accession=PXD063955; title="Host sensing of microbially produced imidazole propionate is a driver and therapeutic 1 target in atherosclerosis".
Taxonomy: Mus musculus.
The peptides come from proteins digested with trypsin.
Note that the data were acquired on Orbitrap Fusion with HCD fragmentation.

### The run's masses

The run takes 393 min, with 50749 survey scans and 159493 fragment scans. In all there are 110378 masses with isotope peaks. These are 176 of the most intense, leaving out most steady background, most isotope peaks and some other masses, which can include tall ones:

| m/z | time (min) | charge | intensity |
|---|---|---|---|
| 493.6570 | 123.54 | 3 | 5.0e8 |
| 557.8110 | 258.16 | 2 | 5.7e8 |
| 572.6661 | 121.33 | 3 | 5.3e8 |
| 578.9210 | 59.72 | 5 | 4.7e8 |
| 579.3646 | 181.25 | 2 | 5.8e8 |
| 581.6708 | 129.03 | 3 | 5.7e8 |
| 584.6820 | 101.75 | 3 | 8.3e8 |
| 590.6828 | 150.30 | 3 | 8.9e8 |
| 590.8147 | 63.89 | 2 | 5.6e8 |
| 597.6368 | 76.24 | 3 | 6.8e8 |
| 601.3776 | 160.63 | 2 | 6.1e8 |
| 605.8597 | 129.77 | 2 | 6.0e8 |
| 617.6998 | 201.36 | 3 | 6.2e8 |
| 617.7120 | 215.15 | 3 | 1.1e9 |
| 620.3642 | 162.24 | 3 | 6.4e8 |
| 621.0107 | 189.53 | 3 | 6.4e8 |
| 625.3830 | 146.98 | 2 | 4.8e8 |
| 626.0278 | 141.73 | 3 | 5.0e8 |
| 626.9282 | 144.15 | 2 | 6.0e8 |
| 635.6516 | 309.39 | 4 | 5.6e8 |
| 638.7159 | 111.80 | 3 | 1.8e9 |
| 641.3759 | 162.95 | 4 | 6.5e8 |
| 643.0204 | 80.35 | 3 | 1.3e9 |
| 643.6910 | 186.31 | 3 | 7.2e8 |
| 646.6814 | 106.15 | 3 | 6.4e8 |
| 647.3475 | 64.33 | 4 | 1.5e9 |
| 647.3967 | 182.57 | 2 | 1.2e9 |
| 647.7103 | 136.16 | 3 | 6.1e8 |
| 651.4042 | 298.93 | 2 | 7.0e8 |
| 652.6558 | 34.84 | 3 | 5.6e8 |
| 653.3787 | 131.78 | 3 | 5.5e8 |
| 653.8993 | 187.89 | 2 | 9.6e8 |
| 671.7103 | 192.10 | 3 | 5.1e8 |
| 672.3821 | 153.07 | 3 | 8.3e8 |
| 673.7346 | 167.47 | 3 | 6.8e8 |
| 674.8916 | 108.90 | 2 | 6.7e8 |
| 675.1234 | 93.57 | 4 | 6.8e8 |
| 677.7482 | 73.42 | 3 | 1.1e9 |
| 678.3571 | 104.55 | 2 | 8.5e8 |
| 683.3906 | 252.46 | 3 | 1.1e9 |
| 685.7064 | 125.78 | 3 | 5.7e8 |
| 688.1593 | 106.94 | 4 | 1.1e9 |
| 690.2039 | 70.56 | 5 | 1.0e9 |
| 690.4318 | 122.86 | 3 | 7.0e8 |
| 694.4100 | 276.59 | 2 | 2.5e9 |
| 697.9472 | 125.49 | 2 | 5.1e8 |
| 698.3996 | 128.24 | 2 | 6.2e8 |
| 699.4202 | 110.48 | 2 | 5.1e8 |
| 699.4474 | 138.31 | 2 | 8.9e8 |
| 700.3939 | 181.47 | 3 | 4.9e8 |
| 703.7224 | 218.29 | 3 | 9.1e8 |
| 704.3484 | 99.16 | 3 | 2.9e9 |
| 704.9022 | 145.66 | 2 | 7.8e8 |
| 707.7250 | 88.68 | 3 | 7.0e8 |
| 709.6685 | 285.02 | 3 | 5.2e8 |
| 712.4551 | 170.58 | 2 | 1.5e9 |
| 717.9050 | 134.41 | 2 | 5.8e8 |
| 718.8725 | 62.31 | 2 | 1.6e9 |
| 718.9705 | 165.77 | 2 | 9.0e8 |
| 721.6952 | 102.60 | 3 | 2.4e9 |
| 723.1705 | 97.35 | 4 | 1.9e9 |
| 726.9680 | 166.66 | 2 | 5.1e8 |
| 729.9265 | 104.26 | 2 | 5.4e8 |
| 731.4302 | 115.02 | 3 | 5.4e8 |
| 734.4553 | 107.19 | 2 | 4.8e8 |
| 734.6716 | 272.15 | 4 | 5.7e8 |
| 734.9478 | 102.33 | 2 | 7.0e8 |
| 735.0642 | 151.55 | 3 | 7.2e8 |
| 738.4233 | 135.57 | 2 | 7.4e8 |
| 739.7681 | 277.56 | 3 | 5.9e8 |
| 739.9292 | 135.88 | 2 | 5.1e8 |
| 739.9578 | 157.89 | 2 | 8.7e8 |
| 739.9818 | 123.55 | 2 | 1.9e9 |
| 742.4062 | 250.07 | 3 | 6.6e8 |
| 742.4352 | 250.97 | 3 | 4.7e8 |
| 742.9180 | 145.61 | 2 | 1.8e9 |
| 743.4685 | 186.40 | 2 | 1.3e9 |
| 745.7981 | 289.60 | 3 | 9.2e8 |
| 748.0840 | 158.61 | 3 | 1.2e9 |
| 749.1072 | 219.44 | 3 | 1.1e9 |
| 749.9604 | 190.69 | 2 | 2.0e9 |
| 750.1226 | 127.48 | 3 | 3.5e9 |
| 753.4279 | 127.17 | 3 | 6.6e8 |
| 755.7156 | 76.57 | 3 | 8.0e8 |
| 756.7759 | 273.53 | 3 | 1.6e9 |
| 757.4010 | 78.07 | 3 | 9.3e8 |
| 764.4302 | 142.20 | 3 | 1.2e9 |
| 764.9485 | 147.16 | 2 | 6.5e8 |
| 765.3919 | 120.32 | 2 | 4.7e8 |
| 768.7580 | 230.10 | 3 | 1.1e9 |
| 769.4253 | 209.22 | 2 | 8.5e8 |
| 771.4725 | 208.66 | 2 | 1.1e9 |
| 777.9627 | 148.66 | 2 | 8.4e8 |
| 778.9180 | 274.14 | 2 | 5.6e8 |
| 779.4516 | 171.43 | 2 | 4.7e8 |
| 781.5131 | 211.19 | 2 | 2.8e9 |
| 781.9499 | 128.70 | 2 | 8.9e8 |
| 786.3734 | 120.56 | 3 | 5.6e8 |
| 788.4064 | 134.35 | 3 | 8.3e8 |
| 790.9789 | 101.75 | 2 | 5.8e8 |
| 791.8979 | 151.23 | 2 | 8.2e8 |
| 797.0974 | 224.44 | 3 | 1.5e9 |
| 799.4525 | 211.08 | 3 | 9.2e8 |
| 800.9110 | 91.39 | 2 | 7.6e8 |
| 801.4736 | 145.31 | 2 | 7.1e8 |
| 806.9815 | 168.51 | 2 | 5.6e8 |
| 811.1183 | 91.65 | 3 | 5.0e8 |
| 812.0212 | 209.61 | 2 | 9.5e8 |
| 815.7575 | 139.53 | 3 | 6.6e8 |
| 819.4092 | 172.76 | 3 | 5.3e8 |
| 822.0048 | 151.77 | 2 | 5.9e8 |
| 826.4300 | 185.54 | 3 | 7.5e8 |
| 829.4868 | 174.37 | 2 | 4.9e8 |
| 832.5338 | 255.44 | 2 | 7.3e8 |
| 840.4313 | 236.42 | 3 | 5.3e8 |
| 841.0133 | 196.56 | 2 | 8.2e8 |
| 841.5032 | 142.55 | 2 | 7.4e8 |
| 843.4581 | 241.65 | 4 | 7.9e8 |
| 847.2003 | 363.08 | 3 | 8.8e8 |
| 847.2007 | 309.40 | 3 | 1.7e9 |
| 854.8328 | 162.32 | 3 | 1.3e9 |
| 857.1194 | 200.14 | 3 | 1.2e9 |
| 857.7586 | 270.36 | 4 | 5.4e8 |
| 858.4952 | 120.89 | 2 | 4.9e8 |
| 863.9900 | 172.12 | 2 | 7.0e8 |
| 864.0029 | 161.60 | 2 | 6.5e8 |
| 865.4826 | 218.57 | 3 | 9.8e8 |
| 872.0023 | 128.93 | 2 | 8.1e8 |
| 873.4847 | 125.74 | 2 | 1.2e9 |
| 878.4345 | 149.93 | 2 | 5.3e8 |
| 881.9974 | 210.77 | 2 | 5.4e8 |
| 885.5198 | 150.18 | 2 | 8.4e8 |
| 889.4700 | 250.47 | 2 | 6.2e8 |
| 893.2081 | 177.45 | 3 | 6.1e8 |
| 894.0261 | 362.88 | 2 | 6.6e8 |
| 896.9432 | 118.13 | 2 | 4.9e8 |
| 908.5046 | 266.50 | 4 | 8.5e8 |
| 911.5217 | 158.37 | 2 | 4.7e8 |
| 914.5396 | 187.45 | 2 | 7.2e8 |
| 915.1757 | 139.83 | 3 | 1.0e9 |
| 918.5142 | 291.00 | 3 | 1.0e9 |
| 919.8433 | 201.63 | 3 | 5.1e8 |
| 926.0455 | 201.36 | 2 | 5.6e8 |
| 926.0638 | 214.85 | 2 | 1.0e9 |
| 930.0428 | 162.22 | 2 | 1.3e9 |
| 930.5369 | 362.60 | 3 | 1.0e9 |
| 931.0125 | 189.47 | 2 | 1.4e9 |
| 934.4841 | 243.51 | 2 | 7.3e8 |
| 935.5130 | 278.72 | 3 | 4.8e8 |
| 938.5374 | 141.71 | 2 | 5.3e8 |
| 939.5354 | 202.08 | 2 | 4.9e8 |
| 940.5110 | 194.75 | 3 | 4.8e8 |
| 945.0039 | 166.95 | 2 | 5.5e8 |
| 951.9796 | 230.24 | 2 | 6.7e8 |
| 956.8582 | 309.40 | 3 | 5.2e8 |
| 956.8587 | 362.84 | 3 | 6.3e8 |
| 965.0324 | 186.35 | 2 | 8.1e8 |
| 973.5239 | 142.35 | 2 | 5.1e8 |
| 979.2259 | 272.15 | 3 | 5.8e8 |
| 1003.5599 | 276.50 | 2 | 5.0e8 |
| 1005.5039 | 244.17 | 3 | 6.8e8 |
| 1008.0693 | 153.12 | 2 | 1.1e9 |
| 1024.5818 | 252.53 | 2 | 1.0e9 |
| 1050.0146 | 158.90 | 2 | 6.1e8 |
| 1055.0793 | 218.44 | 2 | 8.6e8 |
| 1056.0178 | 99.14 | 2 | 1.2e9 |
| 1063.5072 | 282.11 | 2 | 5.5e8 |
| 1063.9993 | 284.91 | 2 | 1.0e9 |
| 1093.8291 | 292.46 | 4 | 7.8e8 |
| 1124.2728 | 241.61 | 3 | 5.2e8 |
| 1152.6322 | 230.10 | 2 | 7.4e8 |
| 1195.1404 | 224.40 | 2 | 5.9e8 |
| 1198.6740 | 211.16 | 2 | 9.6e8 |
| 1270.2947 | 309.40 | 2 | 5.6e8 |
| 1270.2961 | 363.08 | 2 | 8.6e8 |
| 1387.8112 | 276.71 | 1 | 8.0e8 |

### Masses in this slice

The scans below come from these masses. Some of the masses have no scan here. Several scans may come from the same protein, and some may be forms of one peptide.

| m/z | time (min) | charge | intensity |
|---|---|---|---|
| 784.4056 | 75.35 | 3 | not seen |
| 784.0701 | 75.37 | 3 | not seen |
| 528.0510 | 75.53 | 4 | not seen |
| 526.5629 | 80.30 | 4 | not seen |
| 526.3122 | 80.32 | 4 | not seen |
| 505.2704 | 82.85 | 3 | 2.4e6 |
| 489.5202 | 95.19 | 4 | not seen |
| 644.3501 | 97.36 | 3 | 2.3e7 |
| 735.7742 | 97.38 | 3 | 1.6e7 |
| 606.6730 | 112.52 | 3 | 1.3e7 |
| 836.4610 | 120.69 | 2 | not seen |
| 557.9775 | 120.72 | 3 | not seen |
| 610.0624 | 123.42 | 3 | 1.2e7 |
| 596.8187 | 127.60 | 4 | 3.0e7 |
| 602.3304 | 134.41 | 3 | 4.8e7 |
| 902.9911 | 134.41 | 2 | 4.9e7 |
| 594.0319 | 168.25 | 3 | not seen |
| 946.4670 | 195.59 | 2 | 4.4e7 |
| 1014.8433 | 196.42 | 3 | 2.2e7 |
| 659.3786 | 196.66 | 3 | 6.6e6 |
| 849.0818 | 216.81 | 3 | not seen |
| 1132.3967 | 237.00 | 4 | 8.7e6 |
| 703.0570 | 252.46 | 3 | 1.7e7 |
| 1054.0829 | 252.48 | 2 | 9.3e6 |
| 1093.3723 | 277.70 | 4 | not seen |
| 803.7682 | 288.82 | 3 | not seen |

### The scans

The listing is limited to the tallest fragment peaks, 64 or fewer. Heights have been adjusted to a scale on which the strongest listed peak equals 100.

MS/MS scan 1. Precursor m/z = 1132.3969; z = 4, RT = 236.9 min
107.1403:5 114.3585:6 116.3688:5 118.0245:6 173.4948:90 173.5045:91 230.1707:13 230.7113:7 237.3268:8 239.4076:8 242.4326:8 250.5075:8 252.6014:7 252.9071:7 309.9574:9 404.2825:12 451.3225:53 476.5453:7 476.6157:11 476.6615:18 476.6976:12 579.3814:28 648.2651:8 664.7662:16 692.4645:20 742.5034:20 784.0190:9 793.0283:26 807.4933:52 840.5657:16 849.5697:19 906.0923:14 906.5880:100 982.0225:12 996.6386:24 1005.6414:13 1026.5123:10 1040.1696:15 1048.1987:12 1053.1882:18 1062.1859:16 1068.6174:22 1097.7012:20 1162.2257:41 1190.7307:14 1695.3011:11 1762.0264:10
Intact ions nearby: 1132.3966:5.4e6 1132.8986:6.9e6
Hits:
* [TMTpro]-RK[TMTpro]PVLPALTINPTIAEGPSPTSEGASEANLVDLQK[TMTpro] (90%)
Explained peaks:
b11²⁺ 906.5880
y1 451.3225
y4 807.4933
b16²⁺ 1162.2257
y2 579.3814
b9²⁺ 793.0283
b13-H2O²⁺ 996.6386
b8²⁺ 742.5034
y3 692.4645
b15²⁺ 1097.7012
b10²⁺ 849.5697
b14-H2O²⁺ 1053.1882
b14²⁺ 1062.1859
b10-H2O²⁺ 840.5657
b17²⁺ 1190.7307
b13²⁺ 1005.6414
y16²⁺ 982.0225
b9-H2O²⁺ 784.0190

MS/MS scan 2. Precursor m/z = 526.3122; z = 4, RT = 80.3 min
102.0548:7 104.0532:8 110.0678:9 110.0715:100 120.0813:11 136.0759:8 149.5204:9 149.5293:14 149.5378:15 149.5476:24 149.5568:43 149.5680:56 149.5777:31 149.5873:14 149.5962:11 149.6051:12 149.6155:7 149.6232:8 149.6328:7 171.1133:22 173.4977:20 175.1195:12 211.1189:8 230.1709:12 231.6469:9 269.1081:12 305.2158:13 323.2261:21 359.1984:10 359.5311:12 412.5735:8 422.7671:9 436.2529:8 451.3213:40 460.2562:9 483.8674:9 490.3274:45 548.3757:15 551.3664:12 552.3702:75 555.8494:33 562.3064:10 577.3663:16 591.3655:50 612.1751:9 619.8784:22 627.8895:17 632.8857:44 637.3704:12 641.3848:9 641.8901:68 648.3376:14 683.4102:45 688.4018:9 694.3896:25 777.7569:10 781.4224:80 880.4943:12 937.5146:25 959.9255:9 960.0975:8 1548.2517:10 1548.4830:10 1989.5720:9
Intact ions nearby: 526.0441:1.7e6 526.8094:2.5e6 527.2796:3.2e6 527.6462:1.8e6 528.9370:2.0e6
Hits:
* [TMTpro]-K[TMTpro]LEMATHMTK[TMTpro] (99%)
Explained peaks:
imm H 110.0715
y2 552.3702
b6²⁺ 641.8901
b5²⁺ 591.3655
y3 683.4102
b3²⁺ 490.3274
b6-H2O²⁺ 632.8857
y1 451.3213
b4²⁺ 555.8494
whole tag 305.2158
y7²⁺ 562.3064
imm M 104.0532
imm E 102.0548

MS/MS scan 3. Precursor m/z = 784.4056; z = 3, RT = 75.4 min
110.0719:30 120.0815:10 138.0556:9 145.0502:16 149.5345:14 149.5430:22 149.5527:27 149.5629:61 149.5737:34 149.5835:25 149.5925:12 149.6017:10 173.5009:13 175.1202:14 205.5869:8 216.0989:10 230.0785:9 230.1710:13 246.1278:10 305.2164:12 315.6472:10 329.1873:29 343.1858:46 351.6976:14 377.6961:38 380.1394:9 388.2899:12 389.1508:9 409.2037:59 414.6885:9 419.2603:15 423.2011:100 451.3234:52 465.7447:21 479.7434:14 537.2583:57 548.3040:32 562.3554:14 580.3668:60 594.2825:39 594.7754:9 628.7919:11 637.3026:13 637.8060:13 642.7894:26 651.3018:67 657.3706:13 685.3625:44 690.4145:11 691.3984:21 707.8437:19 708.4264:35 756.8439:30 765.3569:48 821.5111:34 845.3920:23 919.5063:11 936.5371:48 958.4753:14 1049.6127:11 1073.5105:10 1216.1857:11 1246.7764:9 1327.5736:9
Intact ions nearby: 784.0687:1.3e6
Hits:
* [TMTpro]-NEHC[Carbamidomethyl]IDNNIDLQEK[TMTpro] selected as M+1 (99%)
Explained peaks:
b4²⁺ 423.2011
b8²⁺ 651.3018
y2 580.3668
b6²⁺ 537.2583
y1 451.3234
y5 936.5371
b10²⁺ 765.3569
b3²⁺ 343.1858
b3 685.3625
b7²⁺ 594.2825
y3 708.4264
y4 821.5111
b2 548.3040
imm H 110.0719
b10-NH3²⁺ 756.8439
b8-NH3²⁺ 642.7894
b4 845.3920
y3-NH3 691.3984
b9²⁺ 707.8437
b1 419.2603
b5²⁺ 479.7434
b5 958.4753
y2-H2O 562.3554
a3 657.3706
whole tag 305.2164
y5-NH3 919.5063
y3-H2O 690.4145
b6 1073.5105
b4-NH3²⁺ 414.6885
int C[Carbamidomethyl]ID 389.1508
int DN 230.0785

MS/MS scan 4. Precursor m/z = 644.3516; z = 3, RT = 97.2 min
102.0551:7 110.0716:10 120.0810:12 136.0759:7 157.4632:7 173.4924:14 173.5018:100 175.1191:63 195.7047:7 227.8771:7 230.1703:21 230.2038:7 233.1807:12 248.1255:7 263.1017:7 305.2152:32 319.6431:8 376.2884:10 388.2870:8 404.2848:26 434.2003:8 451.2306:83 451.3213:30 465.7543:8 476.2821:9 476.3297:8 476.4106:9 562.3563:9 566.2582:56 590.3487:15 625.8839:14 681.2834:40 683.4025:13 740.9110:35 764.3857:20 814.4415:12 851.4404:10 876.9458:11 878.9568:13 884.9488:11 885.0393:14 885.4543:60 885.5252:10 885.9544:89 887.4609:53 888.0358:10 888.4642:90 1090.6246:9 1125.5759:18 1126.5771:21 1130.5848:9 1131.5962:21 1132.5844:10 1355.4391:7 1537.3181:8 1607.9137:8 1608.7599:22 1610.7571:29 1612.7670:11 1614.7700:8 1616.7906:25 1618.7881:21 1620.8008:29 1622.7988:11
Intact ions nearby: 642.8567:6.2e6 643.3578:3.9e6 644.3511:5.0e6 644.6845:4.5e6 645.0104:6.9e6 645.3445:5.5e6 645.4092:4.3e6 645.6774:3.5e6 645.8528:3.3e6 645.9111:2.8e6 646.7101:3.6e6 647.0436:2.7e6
Hits:
* [TMTpro]-VGELK[TMTpro]DDDFER (99%)
Explained peaks:
y3 451.2306
y1 175.1191
y4 566.2582
y5 681.2834
b8²⁺ 740.9110
whole tag 305.2152
b1 404.2848
y10²⁺ 764.3857
b3 590.3487
b6²⁺ 625.8839
b7²⁺ 683.4025
imm F 120.0810
b9²⁺ 814.4415
a1 376.2884
a3 562.3563
y3-NH3 434.2003
imm E 102.0551

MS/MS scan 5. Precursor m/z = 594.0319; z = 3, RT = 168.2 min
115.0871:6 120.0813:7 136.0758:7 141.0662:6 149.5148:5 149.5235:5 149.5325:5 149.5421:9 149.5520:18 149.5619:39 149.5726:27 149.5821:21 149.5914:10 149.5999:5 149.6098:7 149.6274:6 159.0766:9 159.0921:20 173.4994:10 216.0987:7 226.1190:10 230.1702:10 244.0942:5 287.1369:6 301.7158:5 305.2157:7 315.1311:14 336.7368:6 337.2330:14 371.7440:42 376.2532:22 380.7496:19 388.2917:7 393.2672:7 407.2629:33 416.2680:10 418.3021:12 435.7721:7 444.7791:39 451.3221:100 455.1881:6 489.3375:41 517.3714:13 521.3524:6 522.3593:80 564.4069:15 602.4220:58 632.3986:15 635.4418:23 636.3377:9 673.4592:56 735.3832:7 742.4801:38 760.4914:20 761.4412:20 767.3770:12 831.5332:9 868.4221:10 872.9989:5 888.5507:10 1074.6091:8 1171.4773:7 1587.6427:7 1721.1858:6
Hits:
* [TMTpro]-ALIASAGADALAK[TMTpro] (99%)
Explained peaks:
y1 451.3221
y2 522.3593
b3 602.4220
b4 673.4592
b2 489.3375
b5-H2O 742.4801
y3 635.4418
b1 376.2532
b5 760.4914
int AGAD 315.1311
b7 888.5507
b6 831.5332
int AS 159.0766
b9 1074.6091
int SAG 216.0987
whole tag 305.2157
int AS-H2O 141.0662
int ASAG 287.1369
int GAD 244.0942

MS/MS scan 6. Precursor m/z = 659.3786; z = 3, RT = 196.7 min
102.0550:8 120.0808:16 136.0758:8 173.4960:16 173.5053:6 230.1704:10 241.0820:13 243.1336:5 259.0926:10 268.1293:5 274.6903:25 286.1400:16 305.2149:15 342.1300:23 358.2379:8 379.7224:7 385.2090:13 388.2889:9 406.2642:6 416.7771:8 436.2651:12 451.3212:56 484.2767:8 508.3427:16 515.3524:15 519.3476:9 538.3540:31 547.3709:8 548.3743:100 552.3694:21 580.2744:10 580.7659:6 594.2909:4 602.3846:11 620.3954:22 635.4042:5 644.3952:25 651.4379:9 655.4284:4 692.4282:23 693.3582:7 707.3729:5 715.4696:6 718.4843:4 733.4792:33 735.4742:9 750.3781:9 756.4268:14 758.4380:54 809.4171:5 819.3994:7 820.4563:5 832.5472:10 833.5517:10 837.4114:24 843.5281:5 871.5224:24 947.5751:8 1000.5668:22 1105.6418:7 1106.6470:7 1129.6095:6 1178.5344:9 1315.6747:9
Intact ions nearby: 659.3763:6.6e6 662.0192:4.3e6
Hits:
* [TMTpro]-PLENLEEEGLPK[TMTpro] (99%)
Explained peaks:
y2 548.3743
y1 451.3212
b4 758.4380
y2²⁺ 274.6903
b3 644.3952
b5 871.5224
b6 1000.5668
whole tag 305.2149
b2 515.3524
b9 1315.6747
imm E 102.0550
b7 1129.6095
a5 843.5281
y4 718.4843
Likely interfering peptide: [TMTpro]-TLTIVDTGIGM[Oxidation]TK[TMTpro], charge 3, m/z 658.72; its peaks: b2 519.3476, y2 552.3694, b3 620.3954, b4 733.4792, y4 756.4268, b5 832.5472, b6 947.5751, b8 1105.6418

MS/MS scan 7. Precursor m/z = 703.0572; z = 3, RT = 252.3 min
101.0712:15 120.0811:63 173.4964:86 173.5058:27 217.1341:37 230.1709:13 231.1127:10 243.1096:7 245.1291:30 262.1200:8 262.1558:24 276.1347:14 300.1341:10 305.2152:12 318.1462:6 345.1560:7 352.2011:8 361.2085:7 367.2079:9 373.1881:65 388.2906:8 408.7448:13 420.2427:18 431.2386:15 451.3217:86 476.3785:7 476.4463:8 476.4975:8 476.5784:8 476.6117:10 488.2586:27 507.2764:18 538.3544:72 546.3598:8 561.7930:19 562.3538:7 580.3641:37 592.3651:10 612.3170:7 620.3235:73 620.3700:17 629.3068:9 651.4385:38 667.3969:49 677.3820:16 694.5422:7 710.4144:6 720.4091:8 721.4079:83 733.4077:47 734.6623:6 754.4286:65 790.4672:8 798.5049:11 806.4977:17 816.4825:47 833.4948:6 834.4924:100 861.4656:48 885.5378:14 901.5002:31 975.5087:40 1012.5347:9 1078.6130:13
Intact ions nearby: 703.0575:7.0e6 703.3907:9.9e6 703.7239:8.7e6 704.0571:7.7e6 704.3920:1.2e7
Hits:
* [TMTpro]-DSLTLPFQFSSEK[TMTpro] (99%)
Explained peaks:
b5 834.4924
y1 451.3217
b4 721.4079
int PFQ 373.1881
y4 754.4286
imm F 120.0811
y3 667.3969
b5-H2O 816.4825
y2 580.3641
y5 901.5002
b1 420.2427
b2 507.2764
a5 806.4977
imm Q 101.0712
b7 1078.6130
whole tag 305.2152
a3 592.3651
y6-NH3 1012.5347
y2-H2O 562.3538
Likely interfering peptide: [TMTpro]-EADIQNFTSFISK[TMTpro], charge 3, m/z 703.39; its peaks: y2 538.3544, b3 620.3235, y3 651.4385, b4 733.4077, y4 798.5049, b5 861.4656, y5 885.5378, b6 975.5087

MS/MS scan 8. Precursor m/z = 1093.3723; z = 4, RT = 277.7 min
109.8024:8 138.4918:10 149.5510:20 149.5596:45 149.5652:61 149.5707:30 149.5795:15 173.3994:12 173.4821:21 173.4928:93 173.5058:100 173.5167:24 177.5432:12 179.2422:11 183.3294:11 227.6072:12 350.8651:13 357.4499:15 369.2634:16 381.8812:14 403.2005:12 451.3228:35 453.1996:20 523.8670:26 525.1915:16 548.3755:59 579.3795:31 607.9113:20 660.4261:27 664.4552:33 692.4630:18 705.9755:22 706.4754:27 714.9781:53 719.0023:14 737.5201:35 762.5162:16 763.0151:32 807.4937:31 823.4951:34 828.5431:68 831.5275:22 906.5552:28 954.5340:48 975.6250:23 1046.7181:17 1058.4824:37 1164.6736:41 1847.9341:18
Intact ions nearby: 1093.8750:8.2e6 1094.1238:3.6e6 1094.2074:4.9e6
Against scan 1, the neutral mass is about 156.10 Da lighter. Recurring here: that scan's y1, y2, y3 and y4. Moved by the same mass, divided by the ion's charge: that scan's b8²⁺ to 664.4552 (b7²⁺ here), b9²⁺ to 714.9781 (b8²⁺ here), b11²⁺ to 828.5431 (b10²⁺ here).
Hits:
* [TMTpro]-K[TMTpro]PVLPALTINPTIAEGPSPTSEGASEANLVDLQK[TMTpro] (90%)
Explained peaks:
b10²⁺ 828.5431
b8²⁺ 714.9781
b1 737.5201
y1 451.3228
b7²⁺ 664.4552
y4 807.4937
y2 579.3795
y5 906.5552
b8-H2O²⁺ isotope 706.4754
b4²⁺ 523.8670
b13-NH3²⁺ 975.6250
b8-H2O²⁺ 705.9755
b6²⁺ 607.9113
y3 692.4630
b4 1046.7181
b1²⁺ 369.2634
b9-H2O²⁺ 762.5162

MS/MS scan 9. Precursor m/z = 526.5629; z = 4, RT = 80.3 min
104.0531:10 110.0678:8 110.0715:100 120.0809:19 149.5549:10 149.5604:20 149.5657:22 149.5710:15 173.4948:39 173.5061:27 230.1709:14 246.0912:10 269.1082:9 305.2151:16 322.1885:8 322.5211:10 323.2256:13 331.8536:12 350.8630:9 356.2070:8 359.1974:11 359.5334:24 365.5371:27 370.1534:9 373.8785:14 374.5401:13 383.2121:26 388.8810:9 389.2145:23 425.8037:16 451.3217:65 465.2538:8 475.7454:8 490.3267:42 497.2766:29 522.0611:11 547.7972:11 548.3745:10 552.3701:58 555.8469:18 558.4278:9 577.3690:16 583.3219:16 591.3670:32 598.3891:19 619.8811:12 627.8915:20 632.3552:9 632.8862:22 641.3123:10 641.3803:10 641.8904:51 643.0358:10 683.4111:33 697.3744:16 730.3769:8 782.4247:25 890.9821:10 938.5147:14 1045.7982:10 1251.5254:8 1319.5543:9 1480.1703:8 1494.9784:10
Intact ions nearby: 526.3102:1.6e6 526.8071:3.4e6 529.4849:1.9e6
Hits:
* [TMTpro]-K[TMTpro]LEMATHMTK[TMTpro] selected as M+1 (99%)
Explained peaks:
imm H 110.0715
y1 451.3217
y2 552.3701
b6²⁺ 641.8904
b3²⁺ 490.3267
y3 683.4111
b5²⁺ 591.3670
b6-H2O²⁺ 632.8862
b4²⁺ 555.8469
whole tag 305.2151
b2²⁺ 425.8037
precursor-NH3⁴⁺ 522.0611
imm M 104.0531
int THM 370.1534

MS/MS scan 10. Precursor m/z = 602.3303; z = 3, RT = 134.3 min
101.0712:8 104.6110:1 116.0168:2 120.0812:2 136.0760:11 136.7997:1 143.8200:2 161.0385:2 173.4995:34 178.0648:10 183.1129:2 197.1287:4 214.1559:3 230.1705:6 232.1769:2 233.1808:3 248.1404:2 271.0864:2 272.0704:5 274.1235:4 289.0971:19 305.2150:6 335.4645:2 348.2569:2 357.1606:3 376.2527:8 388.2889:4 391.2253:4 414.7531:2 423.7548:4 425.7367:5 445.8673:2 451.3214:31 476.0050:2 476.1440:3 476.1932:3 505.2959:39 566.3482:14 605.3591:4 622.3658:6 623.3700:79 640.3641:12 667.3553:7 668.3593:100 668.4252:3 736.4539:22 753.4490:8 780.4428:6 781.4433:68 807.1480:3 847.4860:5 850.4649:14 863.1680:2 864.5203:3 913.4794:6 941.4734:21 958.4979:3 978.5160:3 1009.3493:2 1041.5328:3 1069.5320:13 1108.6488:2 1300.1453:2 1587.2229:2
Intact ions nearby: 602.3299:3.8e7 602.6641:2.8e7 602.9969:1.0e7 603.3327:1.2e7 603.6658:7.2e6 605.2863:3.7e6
Hits:
* [TMTpro]-AEYLC[Carbamidomethyl]QIGDK[TMTpro] (99%)
Explained peaks:
b3 668.3593
y3 623.3700
b4 781.4433
b2 505.2959
y1 451.3214
y4 736.4539
b5 941.4734
int C[Carbamidomethyl]Q 289.0971
y2 566.3482
b6 1069.5320
a3 640.3641
imm Y 136.0760
imm Q 101.0712
a4 753.4490
b1 376.2527
whole tag 305.2150
a5 913.4794
y5-NH3 847.4860
int LC[Carbamidomethyl] 274.1235
y5-H2O²⁺ 423.7548
y3-H2O 605.3591
y5 864.5203
a6 1041.5328
a1 348.2569

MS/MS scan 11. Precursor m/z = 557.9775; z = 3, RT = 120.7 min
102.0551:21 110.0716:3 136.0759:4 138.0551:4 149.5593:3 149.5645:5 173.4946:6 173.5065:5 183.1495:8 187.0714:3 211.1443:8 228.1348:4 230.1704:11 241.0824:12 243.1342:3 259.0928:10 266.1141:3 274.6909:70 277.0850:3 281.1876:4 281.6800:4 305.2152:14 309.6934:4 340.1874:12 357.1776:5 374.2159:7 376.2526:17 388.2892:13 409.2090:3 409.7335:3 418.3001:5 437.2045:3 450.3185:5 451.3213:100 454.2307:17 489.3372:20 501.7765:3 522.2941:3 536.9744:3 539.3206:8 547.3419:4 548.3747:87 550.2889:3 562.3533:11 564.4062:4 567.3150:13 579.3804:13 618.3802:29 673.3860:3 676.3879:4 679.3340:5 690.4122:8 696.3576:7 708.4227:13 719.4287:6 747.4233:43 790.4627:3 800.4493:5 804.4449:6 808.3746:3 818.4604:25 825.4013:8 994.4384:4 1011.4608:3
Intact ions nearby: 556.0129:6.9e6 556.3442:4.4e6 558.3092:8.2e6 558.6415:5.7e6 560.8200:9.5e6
Compared with scan 6, this peptide measures about 304.20 Da lighter. Shared peaks include that scan's y1, y2 and y2²⁺. Moved by the same mass: scan 6's b2 to 211.1443, b3 to 340.1874, b4 to 454.2307, b5 to 567.3150, b6 to 696.3576.
Hits:
* PLENLEEEGLPK[TMTpro] (99%)
Explained peaks:
y1 451.3213
y2 548.3747
y2²⁺ 274.6909
imm E 102.0551
b4 454.2307
whole tag 305.2152
b5 567.3150
int EE-H2O 241.0824
b3 340.1874
int EE 259.0928
a2 183.1495
b2 211.1443
b7 825.4013
a5 539.3206
b6 696.3576
b6-NH3 679.3340
int LEN 357.1776
int NL 228.1348
b9-NH3 994.4384
int EG 187.0714
b5-NH3 550.2889
b9 1011.4608
int LE 243.1342
b4-NH3 437.2045
b7-NH3 808.3746

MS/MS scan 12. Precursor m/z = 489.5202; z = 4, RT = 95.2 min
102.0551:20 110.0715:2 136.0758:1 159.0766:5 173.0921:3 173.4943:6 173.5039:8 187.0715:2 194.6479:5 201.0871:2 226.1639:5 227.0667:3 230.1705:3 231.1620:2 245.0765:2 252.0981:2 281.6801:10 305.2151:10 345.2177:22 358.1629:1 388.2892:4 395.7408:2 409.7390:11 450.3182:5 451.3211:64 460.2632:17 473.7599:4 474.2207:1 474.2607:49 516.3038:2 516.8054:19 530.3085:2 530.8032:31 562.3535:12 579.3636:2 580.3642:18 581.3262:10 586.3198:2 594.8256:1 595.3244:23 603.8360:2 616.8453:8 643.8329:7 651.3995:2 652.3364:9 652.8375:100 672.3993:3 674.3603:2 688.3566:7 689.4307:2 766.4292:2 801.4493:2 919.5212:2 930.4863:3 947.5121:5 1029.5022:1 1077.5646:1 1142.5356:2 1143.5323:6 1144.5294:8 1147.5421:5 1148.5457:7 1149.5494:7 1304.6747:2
Hits:
* [TMTpro]-RLDEELEDAEK[TMTpro] (99%)
Explained peaks:
b8²⁺ 652.8375
y1 451.3211
b5²⁺ 474.2607
b6²⁺ 530.8032
b7²⁺ 595.3244
b3²⁺ 345.2177
imm E 102.0551
y2 580.3642
y2-H2O 562.3535
b4²⁺ 409.7390
whole tag 305.2151
y2-H2O²⁺ 281.6801
b9²⁺ 688.3566
b8-H2O²⁺ 643.8329
int DA-CO 159.0766
b5 947.5121
y1²⁺ 226.1639
b3-NH3 672.3993
int DE-H2O 227.0667
b5-NH3 930.4863
int AE-CO 173.0921
int AE 201.0871
b7-H2O²⁺ 586.3198
b1²⁺ 231.1620
b3 689.4307
int DE 245.0765
int DA 187.0715
b8 1304.6747
b4-NH3 801.4493
y3 651.3995
y4 766.4292
a5 919.5212
int LDE 358.1629

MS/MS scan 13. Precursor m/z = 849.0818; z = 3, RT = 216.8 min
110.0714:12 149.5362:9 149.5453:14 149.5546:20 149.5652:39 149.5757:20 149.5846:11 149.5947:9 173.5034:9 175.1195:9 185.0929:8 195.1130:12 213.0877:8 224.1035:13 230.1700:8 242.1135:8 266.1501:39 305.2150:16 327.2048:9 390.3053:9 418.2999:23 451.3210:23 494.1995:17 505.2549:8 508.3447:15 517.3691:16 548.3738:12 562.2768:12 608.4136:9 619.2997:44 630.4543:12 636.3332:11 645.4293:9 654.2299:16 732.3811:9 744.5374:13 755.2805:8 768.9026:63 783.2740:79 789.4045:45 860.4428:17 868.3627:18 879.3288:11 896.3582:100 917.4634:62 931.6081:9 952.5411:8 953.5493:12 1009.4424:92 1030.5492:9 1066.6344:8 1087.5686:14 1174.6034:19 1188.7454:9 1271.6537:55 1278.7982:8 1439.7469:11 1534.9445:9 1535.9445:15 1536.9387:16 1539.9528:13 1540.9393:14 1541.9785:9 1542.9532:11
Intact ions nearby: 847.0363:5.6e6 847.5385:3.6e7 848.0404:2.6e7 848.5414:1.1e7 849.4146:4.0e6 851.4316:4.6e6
Hits:
* [Acetyl]-AENHC[Carbamidomethyl]ELLPPAPSGLGAGLGGGLC[Carbamidomethyl]R (99%)
Explained peaks:
b7 896.3582
b8 1009.4424
b6 783.2740
y17²⁺ 768.9026
y10 917.4634
y14 1271.6537
y8 789.4045
y6 619.2997
int PPA 266.1501
y13 1174.6034
a7 868.3627
y9 860.4428
b4 494.1995
b5 654.2299
y12 1087.5686
int PSG-H2O 224.1035
imm H 110.0714
y5 562.2768
int PP 195.1130
b7-NH3 879.3288
y16 1439.7469
y14²⁺ 636.3332
y1 175.1195
y7 732.3811
y11 1030.5492
int PSG 242.1135
y4 505.2549
a6 755.2805
int PS 185.0929

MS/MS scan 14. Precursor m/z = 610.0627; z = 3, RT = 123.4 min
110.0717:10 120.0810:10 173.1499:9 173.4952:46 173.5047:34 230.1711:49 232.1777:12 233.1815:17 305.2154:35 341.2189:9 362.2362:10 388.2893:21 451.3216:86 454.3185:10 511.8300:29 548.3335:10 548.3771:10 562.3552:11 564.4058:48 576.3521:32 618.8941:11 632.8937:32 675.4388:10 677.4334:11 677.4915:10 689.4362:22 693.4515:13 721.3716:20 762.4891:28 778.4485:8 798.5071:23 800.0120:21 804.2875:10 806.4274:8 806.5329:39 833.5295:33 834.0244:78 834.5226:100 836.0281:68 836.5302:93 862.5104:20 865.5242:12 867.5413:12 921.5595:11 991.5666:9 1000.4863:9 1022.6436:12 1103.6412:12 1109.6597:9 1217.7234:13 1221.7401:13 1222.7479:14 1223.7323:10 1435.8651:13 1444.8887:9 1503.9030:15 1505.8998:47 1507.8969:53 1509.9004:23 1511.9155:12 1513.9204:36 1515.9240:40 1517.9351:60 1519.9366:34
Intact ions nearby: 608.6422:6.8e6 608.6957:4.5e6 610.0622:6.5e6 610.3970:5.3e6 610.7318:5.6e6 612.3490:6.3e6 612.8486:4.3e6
Hits:
* [TMTpro]-GLK[TMTpro]DELLK[TMTpro] (99%)
Explained peaks:
y1 451.3216
y2 564.4058
y4 806.5329
whole tag 305.2154
b5²⁺ 576.3521
b6²⁺ 632.8937
b4²⁺ 511.8300
b7²⁺ 689.4362
b4 1022.6436
y6²⁺ 677.4334
y5 921.5595
b1 362.2362
y3 677.4915
b3²⁺ 454.3185

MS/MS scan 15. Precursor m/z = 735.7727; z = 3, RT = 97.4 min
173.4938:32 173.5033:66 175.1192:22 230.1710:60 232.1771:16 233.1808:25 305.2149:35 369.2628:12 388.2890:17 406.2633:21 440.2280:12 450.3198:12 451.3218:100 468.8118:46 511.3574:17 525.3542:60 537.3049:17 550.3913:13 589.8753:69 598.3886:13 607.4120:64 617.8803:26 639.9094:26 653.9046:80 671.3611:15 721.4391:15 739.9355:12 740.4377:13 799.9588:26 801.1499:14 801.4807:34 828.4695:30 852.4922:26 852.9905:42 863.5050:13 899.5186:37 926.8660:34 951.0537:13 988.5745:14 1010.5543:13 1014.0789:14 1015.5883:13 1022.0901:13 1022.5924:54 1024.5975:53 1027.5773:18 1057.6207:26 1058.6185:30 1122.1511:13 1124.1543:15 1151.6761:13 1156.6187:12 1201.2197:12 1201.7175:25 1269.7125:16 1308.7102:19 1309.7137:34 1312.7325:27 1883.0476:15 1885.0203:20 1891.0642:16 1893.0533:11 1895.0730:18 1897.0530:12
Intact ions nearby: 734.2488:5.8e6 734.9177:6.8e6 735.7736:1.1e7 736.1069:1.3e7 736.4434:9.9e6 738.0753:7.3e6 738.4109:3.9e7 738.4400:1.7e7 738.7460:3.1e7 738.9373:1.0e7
Hits:
* [TMTpro]-K[TMTpro]QALEQYEGVK[TMTpro] (99%)
Explained peaks:
y1 451.3218
b6²⁺ 653.9046
b5²⁺ 589.8753
y3 607.4120
b4²⁺ 525.3542
b3²⁺ 468.8118
y5 899.5186
whole tag 305.2149
b9²⁺ 828.4695
b8²⁺ 799.9588
y6 1027.5773
y8 1269.7125
y6-NH3 1010.5543
y2 550.3913
y7 1156.6187
b1²⁺ 369.2628

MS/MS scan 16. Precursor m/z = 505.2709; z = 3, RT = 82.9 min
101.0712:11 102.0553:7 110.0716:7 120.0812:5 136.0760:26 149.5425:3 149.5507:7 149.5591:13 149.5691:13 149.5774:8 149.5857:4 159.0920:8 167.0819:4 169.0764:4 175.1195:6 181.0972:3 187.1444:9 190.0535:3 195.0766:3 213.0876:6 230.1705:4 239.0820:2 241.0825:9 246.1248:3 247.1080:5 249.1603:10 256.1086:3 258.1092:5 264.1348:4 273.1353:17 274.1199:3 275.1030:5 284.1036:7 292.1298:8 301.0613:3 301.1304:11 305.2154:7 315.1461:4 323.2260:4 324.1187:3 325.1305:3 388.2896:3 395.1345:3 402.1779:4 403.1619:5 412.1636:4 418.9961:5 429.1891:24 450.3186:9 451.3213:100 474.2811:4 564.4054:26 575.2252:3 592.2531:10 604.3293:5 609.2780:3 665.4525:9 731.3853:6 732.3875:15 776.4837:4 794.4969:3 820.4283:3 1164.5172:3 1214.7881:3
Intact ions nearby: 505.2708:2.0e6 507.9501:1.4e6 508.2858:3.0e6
Hits:
* NWQYQETIK[TMTpro] (99%)
Explained peaks:
y1 451.3213
imm Y 136.0760
y2 564.4054
b3 429.1891
a2 273.1353
b2 301.1304
imm Q 101.0712
b4 592.2531
y3 665.4525
int QY 292.1298
imm W 159.0920
imm E 102.0553
whole tag 305.2154
b2-NH3 284.1036
int QE 258.1092
int WQ 315.1461
y4-H2O 776.4837
int QY-CO 264.1348
b3-NH3 412.1636
b4-NH3 575.2252
y4 794.4969

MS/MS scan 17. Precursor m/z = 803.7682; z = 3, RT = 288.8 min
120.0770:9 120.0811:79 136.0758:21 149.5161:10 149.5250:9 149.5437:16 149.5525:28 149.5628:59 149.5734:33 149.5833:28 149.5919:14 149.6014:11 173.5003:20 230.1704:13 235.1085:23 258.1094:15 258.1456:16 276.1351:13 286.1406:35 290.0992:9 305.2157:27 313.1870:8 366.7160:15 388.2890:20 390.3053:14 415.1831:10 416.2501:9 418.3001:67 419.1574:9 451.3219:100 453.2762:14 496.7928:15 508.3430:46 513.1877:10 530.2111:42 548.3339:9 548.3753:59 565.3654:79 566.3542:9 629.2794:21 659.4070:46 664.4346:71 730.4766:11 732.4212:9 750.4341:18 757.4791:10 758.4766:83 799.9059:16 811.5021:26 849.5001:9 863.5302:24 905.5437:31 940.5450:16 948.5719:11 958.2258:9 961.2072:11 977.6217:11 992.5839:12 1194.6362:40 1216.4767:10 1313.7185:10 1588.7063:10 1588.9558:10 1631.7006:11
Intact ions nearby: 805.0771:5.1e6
Hits:
* [TMTpro]-LPSGVFSSDFQEFVNK[TMTpro] (99%)
Explained peaks:
y1 451.3219
b5 758.4766
imm F 120.0811
y2 565.3654
y3 664.4346
b1 418.3001
b4 659.4070
b9 1194.6362
b6 905.5437
whole tag 305.2157
y4 811.5021
int FS 235.1085
y5 940.5450
int QE 258.1094
a1 390.3053
int FQ 276.1351
b7 992.5839
a5 730.4766
int SSD 290.0992
y2-NH3 548.3339

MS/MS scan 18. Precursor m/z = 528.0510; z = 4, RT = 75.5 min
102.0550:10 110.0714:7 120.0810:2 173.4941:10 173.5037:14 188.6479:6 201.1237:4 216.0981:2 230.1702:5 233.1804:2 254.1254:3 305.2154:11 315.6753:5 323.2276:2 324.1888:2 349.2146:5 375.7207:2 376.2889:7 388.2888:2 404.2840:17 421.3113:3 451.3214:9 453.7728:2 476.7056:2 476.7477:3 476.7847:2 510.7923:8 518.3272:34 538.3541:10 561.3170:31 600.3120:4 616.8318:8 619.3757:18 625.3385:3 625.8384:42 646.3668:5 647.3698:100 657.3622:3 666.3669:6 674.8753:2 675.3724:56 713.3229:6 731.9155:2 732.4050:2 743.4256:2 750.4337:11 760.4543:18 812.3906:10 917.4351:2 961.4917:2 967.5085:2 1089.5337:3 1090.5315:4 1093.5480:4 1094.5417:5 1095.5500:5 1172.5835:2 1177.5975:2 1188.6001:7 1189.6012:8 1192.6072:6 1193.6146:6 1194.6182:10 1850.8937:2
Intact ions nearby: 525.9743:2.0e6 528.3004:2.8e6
Hits:
* [TMTpro]-VNEIVETNRPDSK[TMTpro] (99%)
Explained peaks:
b3 647.3698
y9²⁺ 675.3724
y8²⁺ 625.8384
b2 518.3272
y7²⁺ 561.3170
a3 619.3757
b4 760.4543
b1 404.2840
whole tag 305.2154
y4 750.4337
imm E 102.0550
y2 538.3541
y1 451.3214
y8-H2O²⁺ 616.8318
y6²⁺ 510.7923
a1 376.2889
y9-H2O²⁺ 666.3669
y4²⁺ 375.7207
int TN 216.0981
b4-NH3 743.4256
y5²⁺ 453.7728
y10²⁺ 731.9155

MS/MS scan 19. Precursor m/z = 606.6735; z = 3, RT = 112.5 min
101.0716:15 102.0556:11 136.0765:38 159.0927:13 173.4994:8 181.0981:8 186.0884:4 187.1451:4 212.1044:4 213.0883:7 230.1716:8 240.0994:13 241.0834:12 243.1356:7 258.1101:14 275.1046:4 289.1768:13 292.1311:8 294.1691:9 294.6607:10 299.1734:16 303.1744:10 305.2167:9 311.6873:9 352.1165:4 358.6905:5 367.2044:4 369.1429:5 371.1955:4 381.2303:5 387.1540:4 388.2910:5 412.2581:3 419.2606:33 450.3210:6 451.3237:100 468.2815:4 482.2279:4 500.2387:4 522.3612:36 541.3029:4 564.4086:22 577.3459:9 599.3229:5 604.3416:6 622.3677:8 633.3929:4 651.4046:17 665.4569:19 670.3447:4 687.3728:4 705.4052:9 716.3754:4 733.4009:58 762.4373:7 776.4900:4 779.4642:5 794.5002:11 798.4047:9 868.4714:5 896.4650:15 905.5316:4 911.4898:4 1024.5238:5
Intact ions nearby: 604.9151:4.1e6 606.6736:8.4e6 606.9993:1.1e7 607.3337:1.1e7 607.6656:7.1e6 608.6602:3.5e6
Against scan 16, the neutral mass is about 304.21 Da heavier. Recurring here: scan 16's y1, y2, y3 and y4. Moved by the same mass: scan 16's b3 to 733.4009, b4 to 896.4650.
Hits:
* [TMTpro]-NWQYQETIK[TMTpro] (99%)
Explained peaks:
y1 451.3237
b3 733.4009
imm Y 136.0765
b1 419.2606
y2 564.4086
y3 665.4569
imm Q 101.0716
b4 896.4650
int QE 258.1101
imm W 159.0927
int QE-H2O 240.0994
y4 794.5002
imm E 102.0556
whole tag 305.2167
a2 577.3459
a3 705.4052
int QY 292.1311
b5 1024.5238
a4 868.4714
y4-H2O 776.4900
y5-NH3 905.5316
b3-NH3 716.3754

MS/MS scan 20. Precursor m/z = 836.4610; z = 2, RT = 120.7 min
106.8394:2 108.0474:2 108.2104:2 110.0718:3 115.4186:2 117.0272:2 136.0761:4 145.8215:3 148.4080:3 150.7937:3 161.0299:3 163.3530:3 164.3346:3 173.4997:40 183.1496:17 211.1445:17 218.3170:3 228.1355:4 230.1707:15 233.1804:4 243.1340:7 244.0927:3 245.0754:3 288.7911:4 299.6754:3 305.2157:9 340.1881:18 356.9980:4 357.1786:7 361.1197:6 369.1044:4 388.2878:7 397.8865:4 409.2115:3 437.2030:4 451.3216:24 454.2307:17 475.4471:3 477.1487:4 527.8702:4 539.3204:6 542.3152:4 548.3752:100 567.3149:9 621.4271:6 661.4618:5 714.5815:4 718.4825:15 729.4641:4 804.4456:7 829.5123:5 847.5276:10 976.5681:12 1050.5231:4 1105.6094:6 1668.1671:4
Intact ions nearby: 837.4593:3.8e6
Same neutral mass as scan 11, in a different charge state and at about the same time. Shared peaks include that scan's b2, b3, b4, b5, y1 and y2.
Hits:
* PLENLEEEGLPK[TMTpro] (99%)
Explained peaks:
y2 548.3752
y1 451.3216
b3 340.1881
b4 454.2307
a2 183.1496
b2 211.1445
y4 718.4825
y6 976.5681
y5 847.5276
b5 567.3149
whole tag 305.2157
int LEN 357.1786
int LE 243.1340
y7 1105.6094
a5 539.3204
y5-H2O 829.5123
y3 661.4618
b4-NH3 437.2030
int NL 228.1355
int EN 244.0927

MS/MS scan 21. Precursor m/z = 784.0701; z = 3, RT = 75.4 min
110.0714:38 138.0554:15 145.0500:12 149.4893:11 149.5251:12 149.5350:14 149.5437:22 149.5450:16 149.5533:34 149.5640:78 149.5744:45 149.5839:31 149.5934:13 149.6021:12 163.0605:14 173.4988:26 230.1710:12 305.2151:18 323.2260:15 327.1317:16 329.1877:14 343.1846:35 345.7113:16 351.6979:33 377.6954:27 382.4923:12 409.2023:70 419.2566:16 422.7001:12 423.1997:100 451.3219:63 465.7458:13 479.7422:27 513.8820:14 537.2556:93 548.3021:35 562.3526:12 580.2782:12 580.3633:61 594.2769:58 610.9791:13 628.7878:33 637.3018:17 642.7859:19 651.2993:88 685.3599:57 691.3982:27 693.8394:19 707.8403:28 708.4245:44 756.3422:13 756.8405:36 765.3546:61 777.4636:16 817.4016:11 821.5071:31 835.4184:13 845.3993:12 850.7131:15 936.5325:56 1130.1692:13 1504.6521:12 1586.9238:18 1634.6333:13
Hits:
* [TMTpro]-NEHC[Carbamidomethyl]IDNNIDLQEK[TMTpro] (99%)
Explained peaks:
b4²⁺ 423.1997
b6²⁺ 537.2556
b8²⁺ 651.2993
y1 451.3219
y2 580.3633
b10²⁺ 765.3546
b7²⁺ 594.2769
b3 685.3599
y5 936.5325
y3 708.4245
imm H 110.0714
b10-NH3²⁺ 756.8405
b3²⁺ 343.1846
b2 548.3021
y4 821.5071
b9²⁺ 707.8403
b5²⁺ 479.7422
y3-NH3 691.3982
b8-NH3²⁺ 642.7859
whole tag 305.2151
b1 419.2566
y3-H2O²⁺ 345.7113
b10-H2O²⁺ 756.3422
b4 845.3993
y2-H2O 562.3526
a4 817.4016

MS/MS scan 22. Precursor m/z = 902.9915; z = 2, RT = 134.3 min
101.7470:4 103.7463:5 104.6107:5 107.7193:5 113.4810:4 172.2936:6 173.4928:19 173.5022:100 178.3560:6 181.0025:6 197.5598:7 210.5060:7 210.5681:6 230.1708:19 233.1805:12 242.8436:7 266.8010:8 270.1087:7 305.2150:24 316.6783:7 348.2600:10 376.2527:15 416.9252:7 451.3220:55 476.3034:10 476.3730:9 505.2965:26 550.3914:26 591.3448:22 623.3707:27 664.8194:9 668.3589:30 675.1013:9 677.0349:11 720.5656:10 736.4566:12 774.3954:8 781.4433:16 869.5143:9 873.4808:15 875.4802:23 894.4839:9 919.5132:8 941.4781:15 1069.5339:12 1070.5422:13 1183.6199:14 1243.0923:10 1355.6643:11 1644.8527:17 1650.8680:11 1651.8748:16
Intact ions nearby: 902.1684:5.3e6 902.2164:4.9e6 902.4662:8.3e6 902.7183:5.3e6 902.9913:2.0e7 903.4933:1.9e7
The same neutral mass as scan 10, at another charge and at about the same time. Shared peaks include that scan's b2, b3, b4, b5, b6, y1, y3 and y4.
Hits:
* [TMTpro]-AEYLC[Carbamidomethyl]QIGDK[TMTpro] (99%)
Explained peaks:
y1 451.3220
b3 668.3589
y3 623.3707
b2 505.2965
whole tag 305.2150
b4 781.4433
b5 941.4781
b1 376.2527
b6 isotope 1070.5422
y4 736.4566
b6 1069.5339
a1 348.2600
precursor-NH3²⁺ 894.4839

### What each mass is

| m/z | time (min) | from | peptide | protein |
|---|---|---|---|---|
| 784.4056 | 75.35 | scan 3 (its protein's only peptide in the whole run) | [TMTpro]-NEHC[Carbamidomethyl]IDNNIDLQEK[TMTpro] selected as M+1 | R3hdm1 (rests on one peptide) |
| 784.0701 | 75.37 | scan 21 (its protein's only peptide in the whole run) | [TMTpro]-NEHC[Carbamidomethyl]IDNNIDLQEK[TMTpro] | R3hdm1 (rests on one peptide) |
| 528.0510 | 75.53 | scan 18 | [TMTpro]-VNEIVETNRPDSK[TMTpro] | Psmd6 |
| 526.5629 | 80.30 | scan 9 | [TMTpro]-K[TMTpro]LEMATHMTK[TMTpro] selected as M+1 | Swap70 |
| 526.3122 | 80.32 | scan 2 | [TMTpro]-K[TMTpro]LEMATHMTK[TMTpro] | Swap70 |
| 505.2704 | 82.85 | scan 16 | NWQYQETIK[TMTpro] | Psmd6 |
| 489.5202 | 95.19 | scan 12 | [TMTpro]-RLDEELEDAEK[TMTpro] | Psmd6 |
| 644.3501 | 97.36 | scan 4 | [TMTpro]-VGELK[TMTpro]DDDFER | Map2k2 |
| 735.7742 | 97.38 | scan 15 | [TMTpro]-K[TMTpro]QALEQYEGVK[TMTpro] | Swap70 |
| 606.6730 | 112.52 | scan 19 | [TMTpro]-NWQYQETIK[TMTpro] | Psmd6 |
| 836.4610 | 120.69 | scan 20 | PLENLEEEGLPK[TMTpro] | Psmd6 |
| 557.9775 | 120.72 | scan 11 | PLENLEEEGLPK[TMTpro] | Psmd6 |
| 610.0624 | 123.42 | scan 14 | [TMTpro]-GLK[TMTpro]DELLK[TMTpro] | Swap70 |
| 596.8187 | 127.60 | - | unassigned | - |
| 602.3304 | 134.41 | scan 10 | [TMTpro]-AEYLC[Carbamidomethyl]QIGDK[TMTpro] | Psmd6 |
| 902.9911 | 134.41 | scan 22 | [TMTpro]-AEYLC[Carbamidomethyl]QIGDK[TMTpro] | Psmd6 |
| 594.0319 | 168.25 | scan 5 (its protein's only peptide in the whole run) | [TMTpro]-ALIASAGADALAK[TMTpro] | Strn4 (rests on one peptide) |
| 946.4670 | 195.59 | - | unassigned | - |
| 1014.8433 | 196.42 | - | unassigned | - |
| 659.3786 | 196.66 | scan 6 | [TMTpro]-PLENLEEEGLPK[TMTpro] | Psmd6 |
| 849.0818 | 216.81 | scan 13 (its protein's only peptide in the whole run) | [Acetyl]-AENHC[Carbamidomethyl]ELLPPAPSGLGAGLGGGLC[Carbamidomethyl]R | Kctd5 (rests on one peptide) |
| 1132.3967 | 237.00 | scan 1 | [TMTpro]-RK[TMTpro]PVLPALTINPTIAEGPSPTSEGASEANLVDLQK[TMTpro] | Map2k2 |
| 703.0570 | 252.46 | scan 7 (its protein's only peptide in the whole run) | [TMTpro]-DSLTLPFQFSSEK[TMTpro] | Elp5 (rests on one peptide) |
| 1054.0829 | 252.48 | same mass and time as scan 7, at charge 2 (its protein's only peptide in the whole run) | [TMTpro]-DSLTLPFQFSSEK[TMTpro] | Elp5 (rests on one peptide) |
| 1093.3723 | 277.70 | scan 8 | [TMTpro]-K[TMTpro]PVLPALTINPTIAEGPSPTSEGASEANLVDLQK[TMTpro] | Map2k2 |
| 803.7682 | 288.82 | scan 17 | [TMTpro]-LPSGVFSSDFQEFVNK[TMTpro] | Map2k2 |

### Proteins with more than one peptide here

- Scans 1, 4, 8 and 17: 4 peptides of Dual specificity mitogen-activated protein kinase kinase 2 (Map2k2, Q63932). These scans cover residues 5-39, 64-74 and 334-349 of its 401 residues.
- Scans 2, 9, 14 and 15: 3 peptides of Switch-associated protein 70 (Swap70, Q6A028). These scans cover residues 3-10, 511-521 and 523-532 of its 585 residues.
- Scans 6, 10, 11, 12, 16, 18, 19, 20 and 22: 5 peptides of 26S proteasome non-ATPase regulatory subunit 6 (Psmd6, Q99JI4). These scans cover residues 2-13, 83-93, 108-117 and 350-371 of its 389 residues.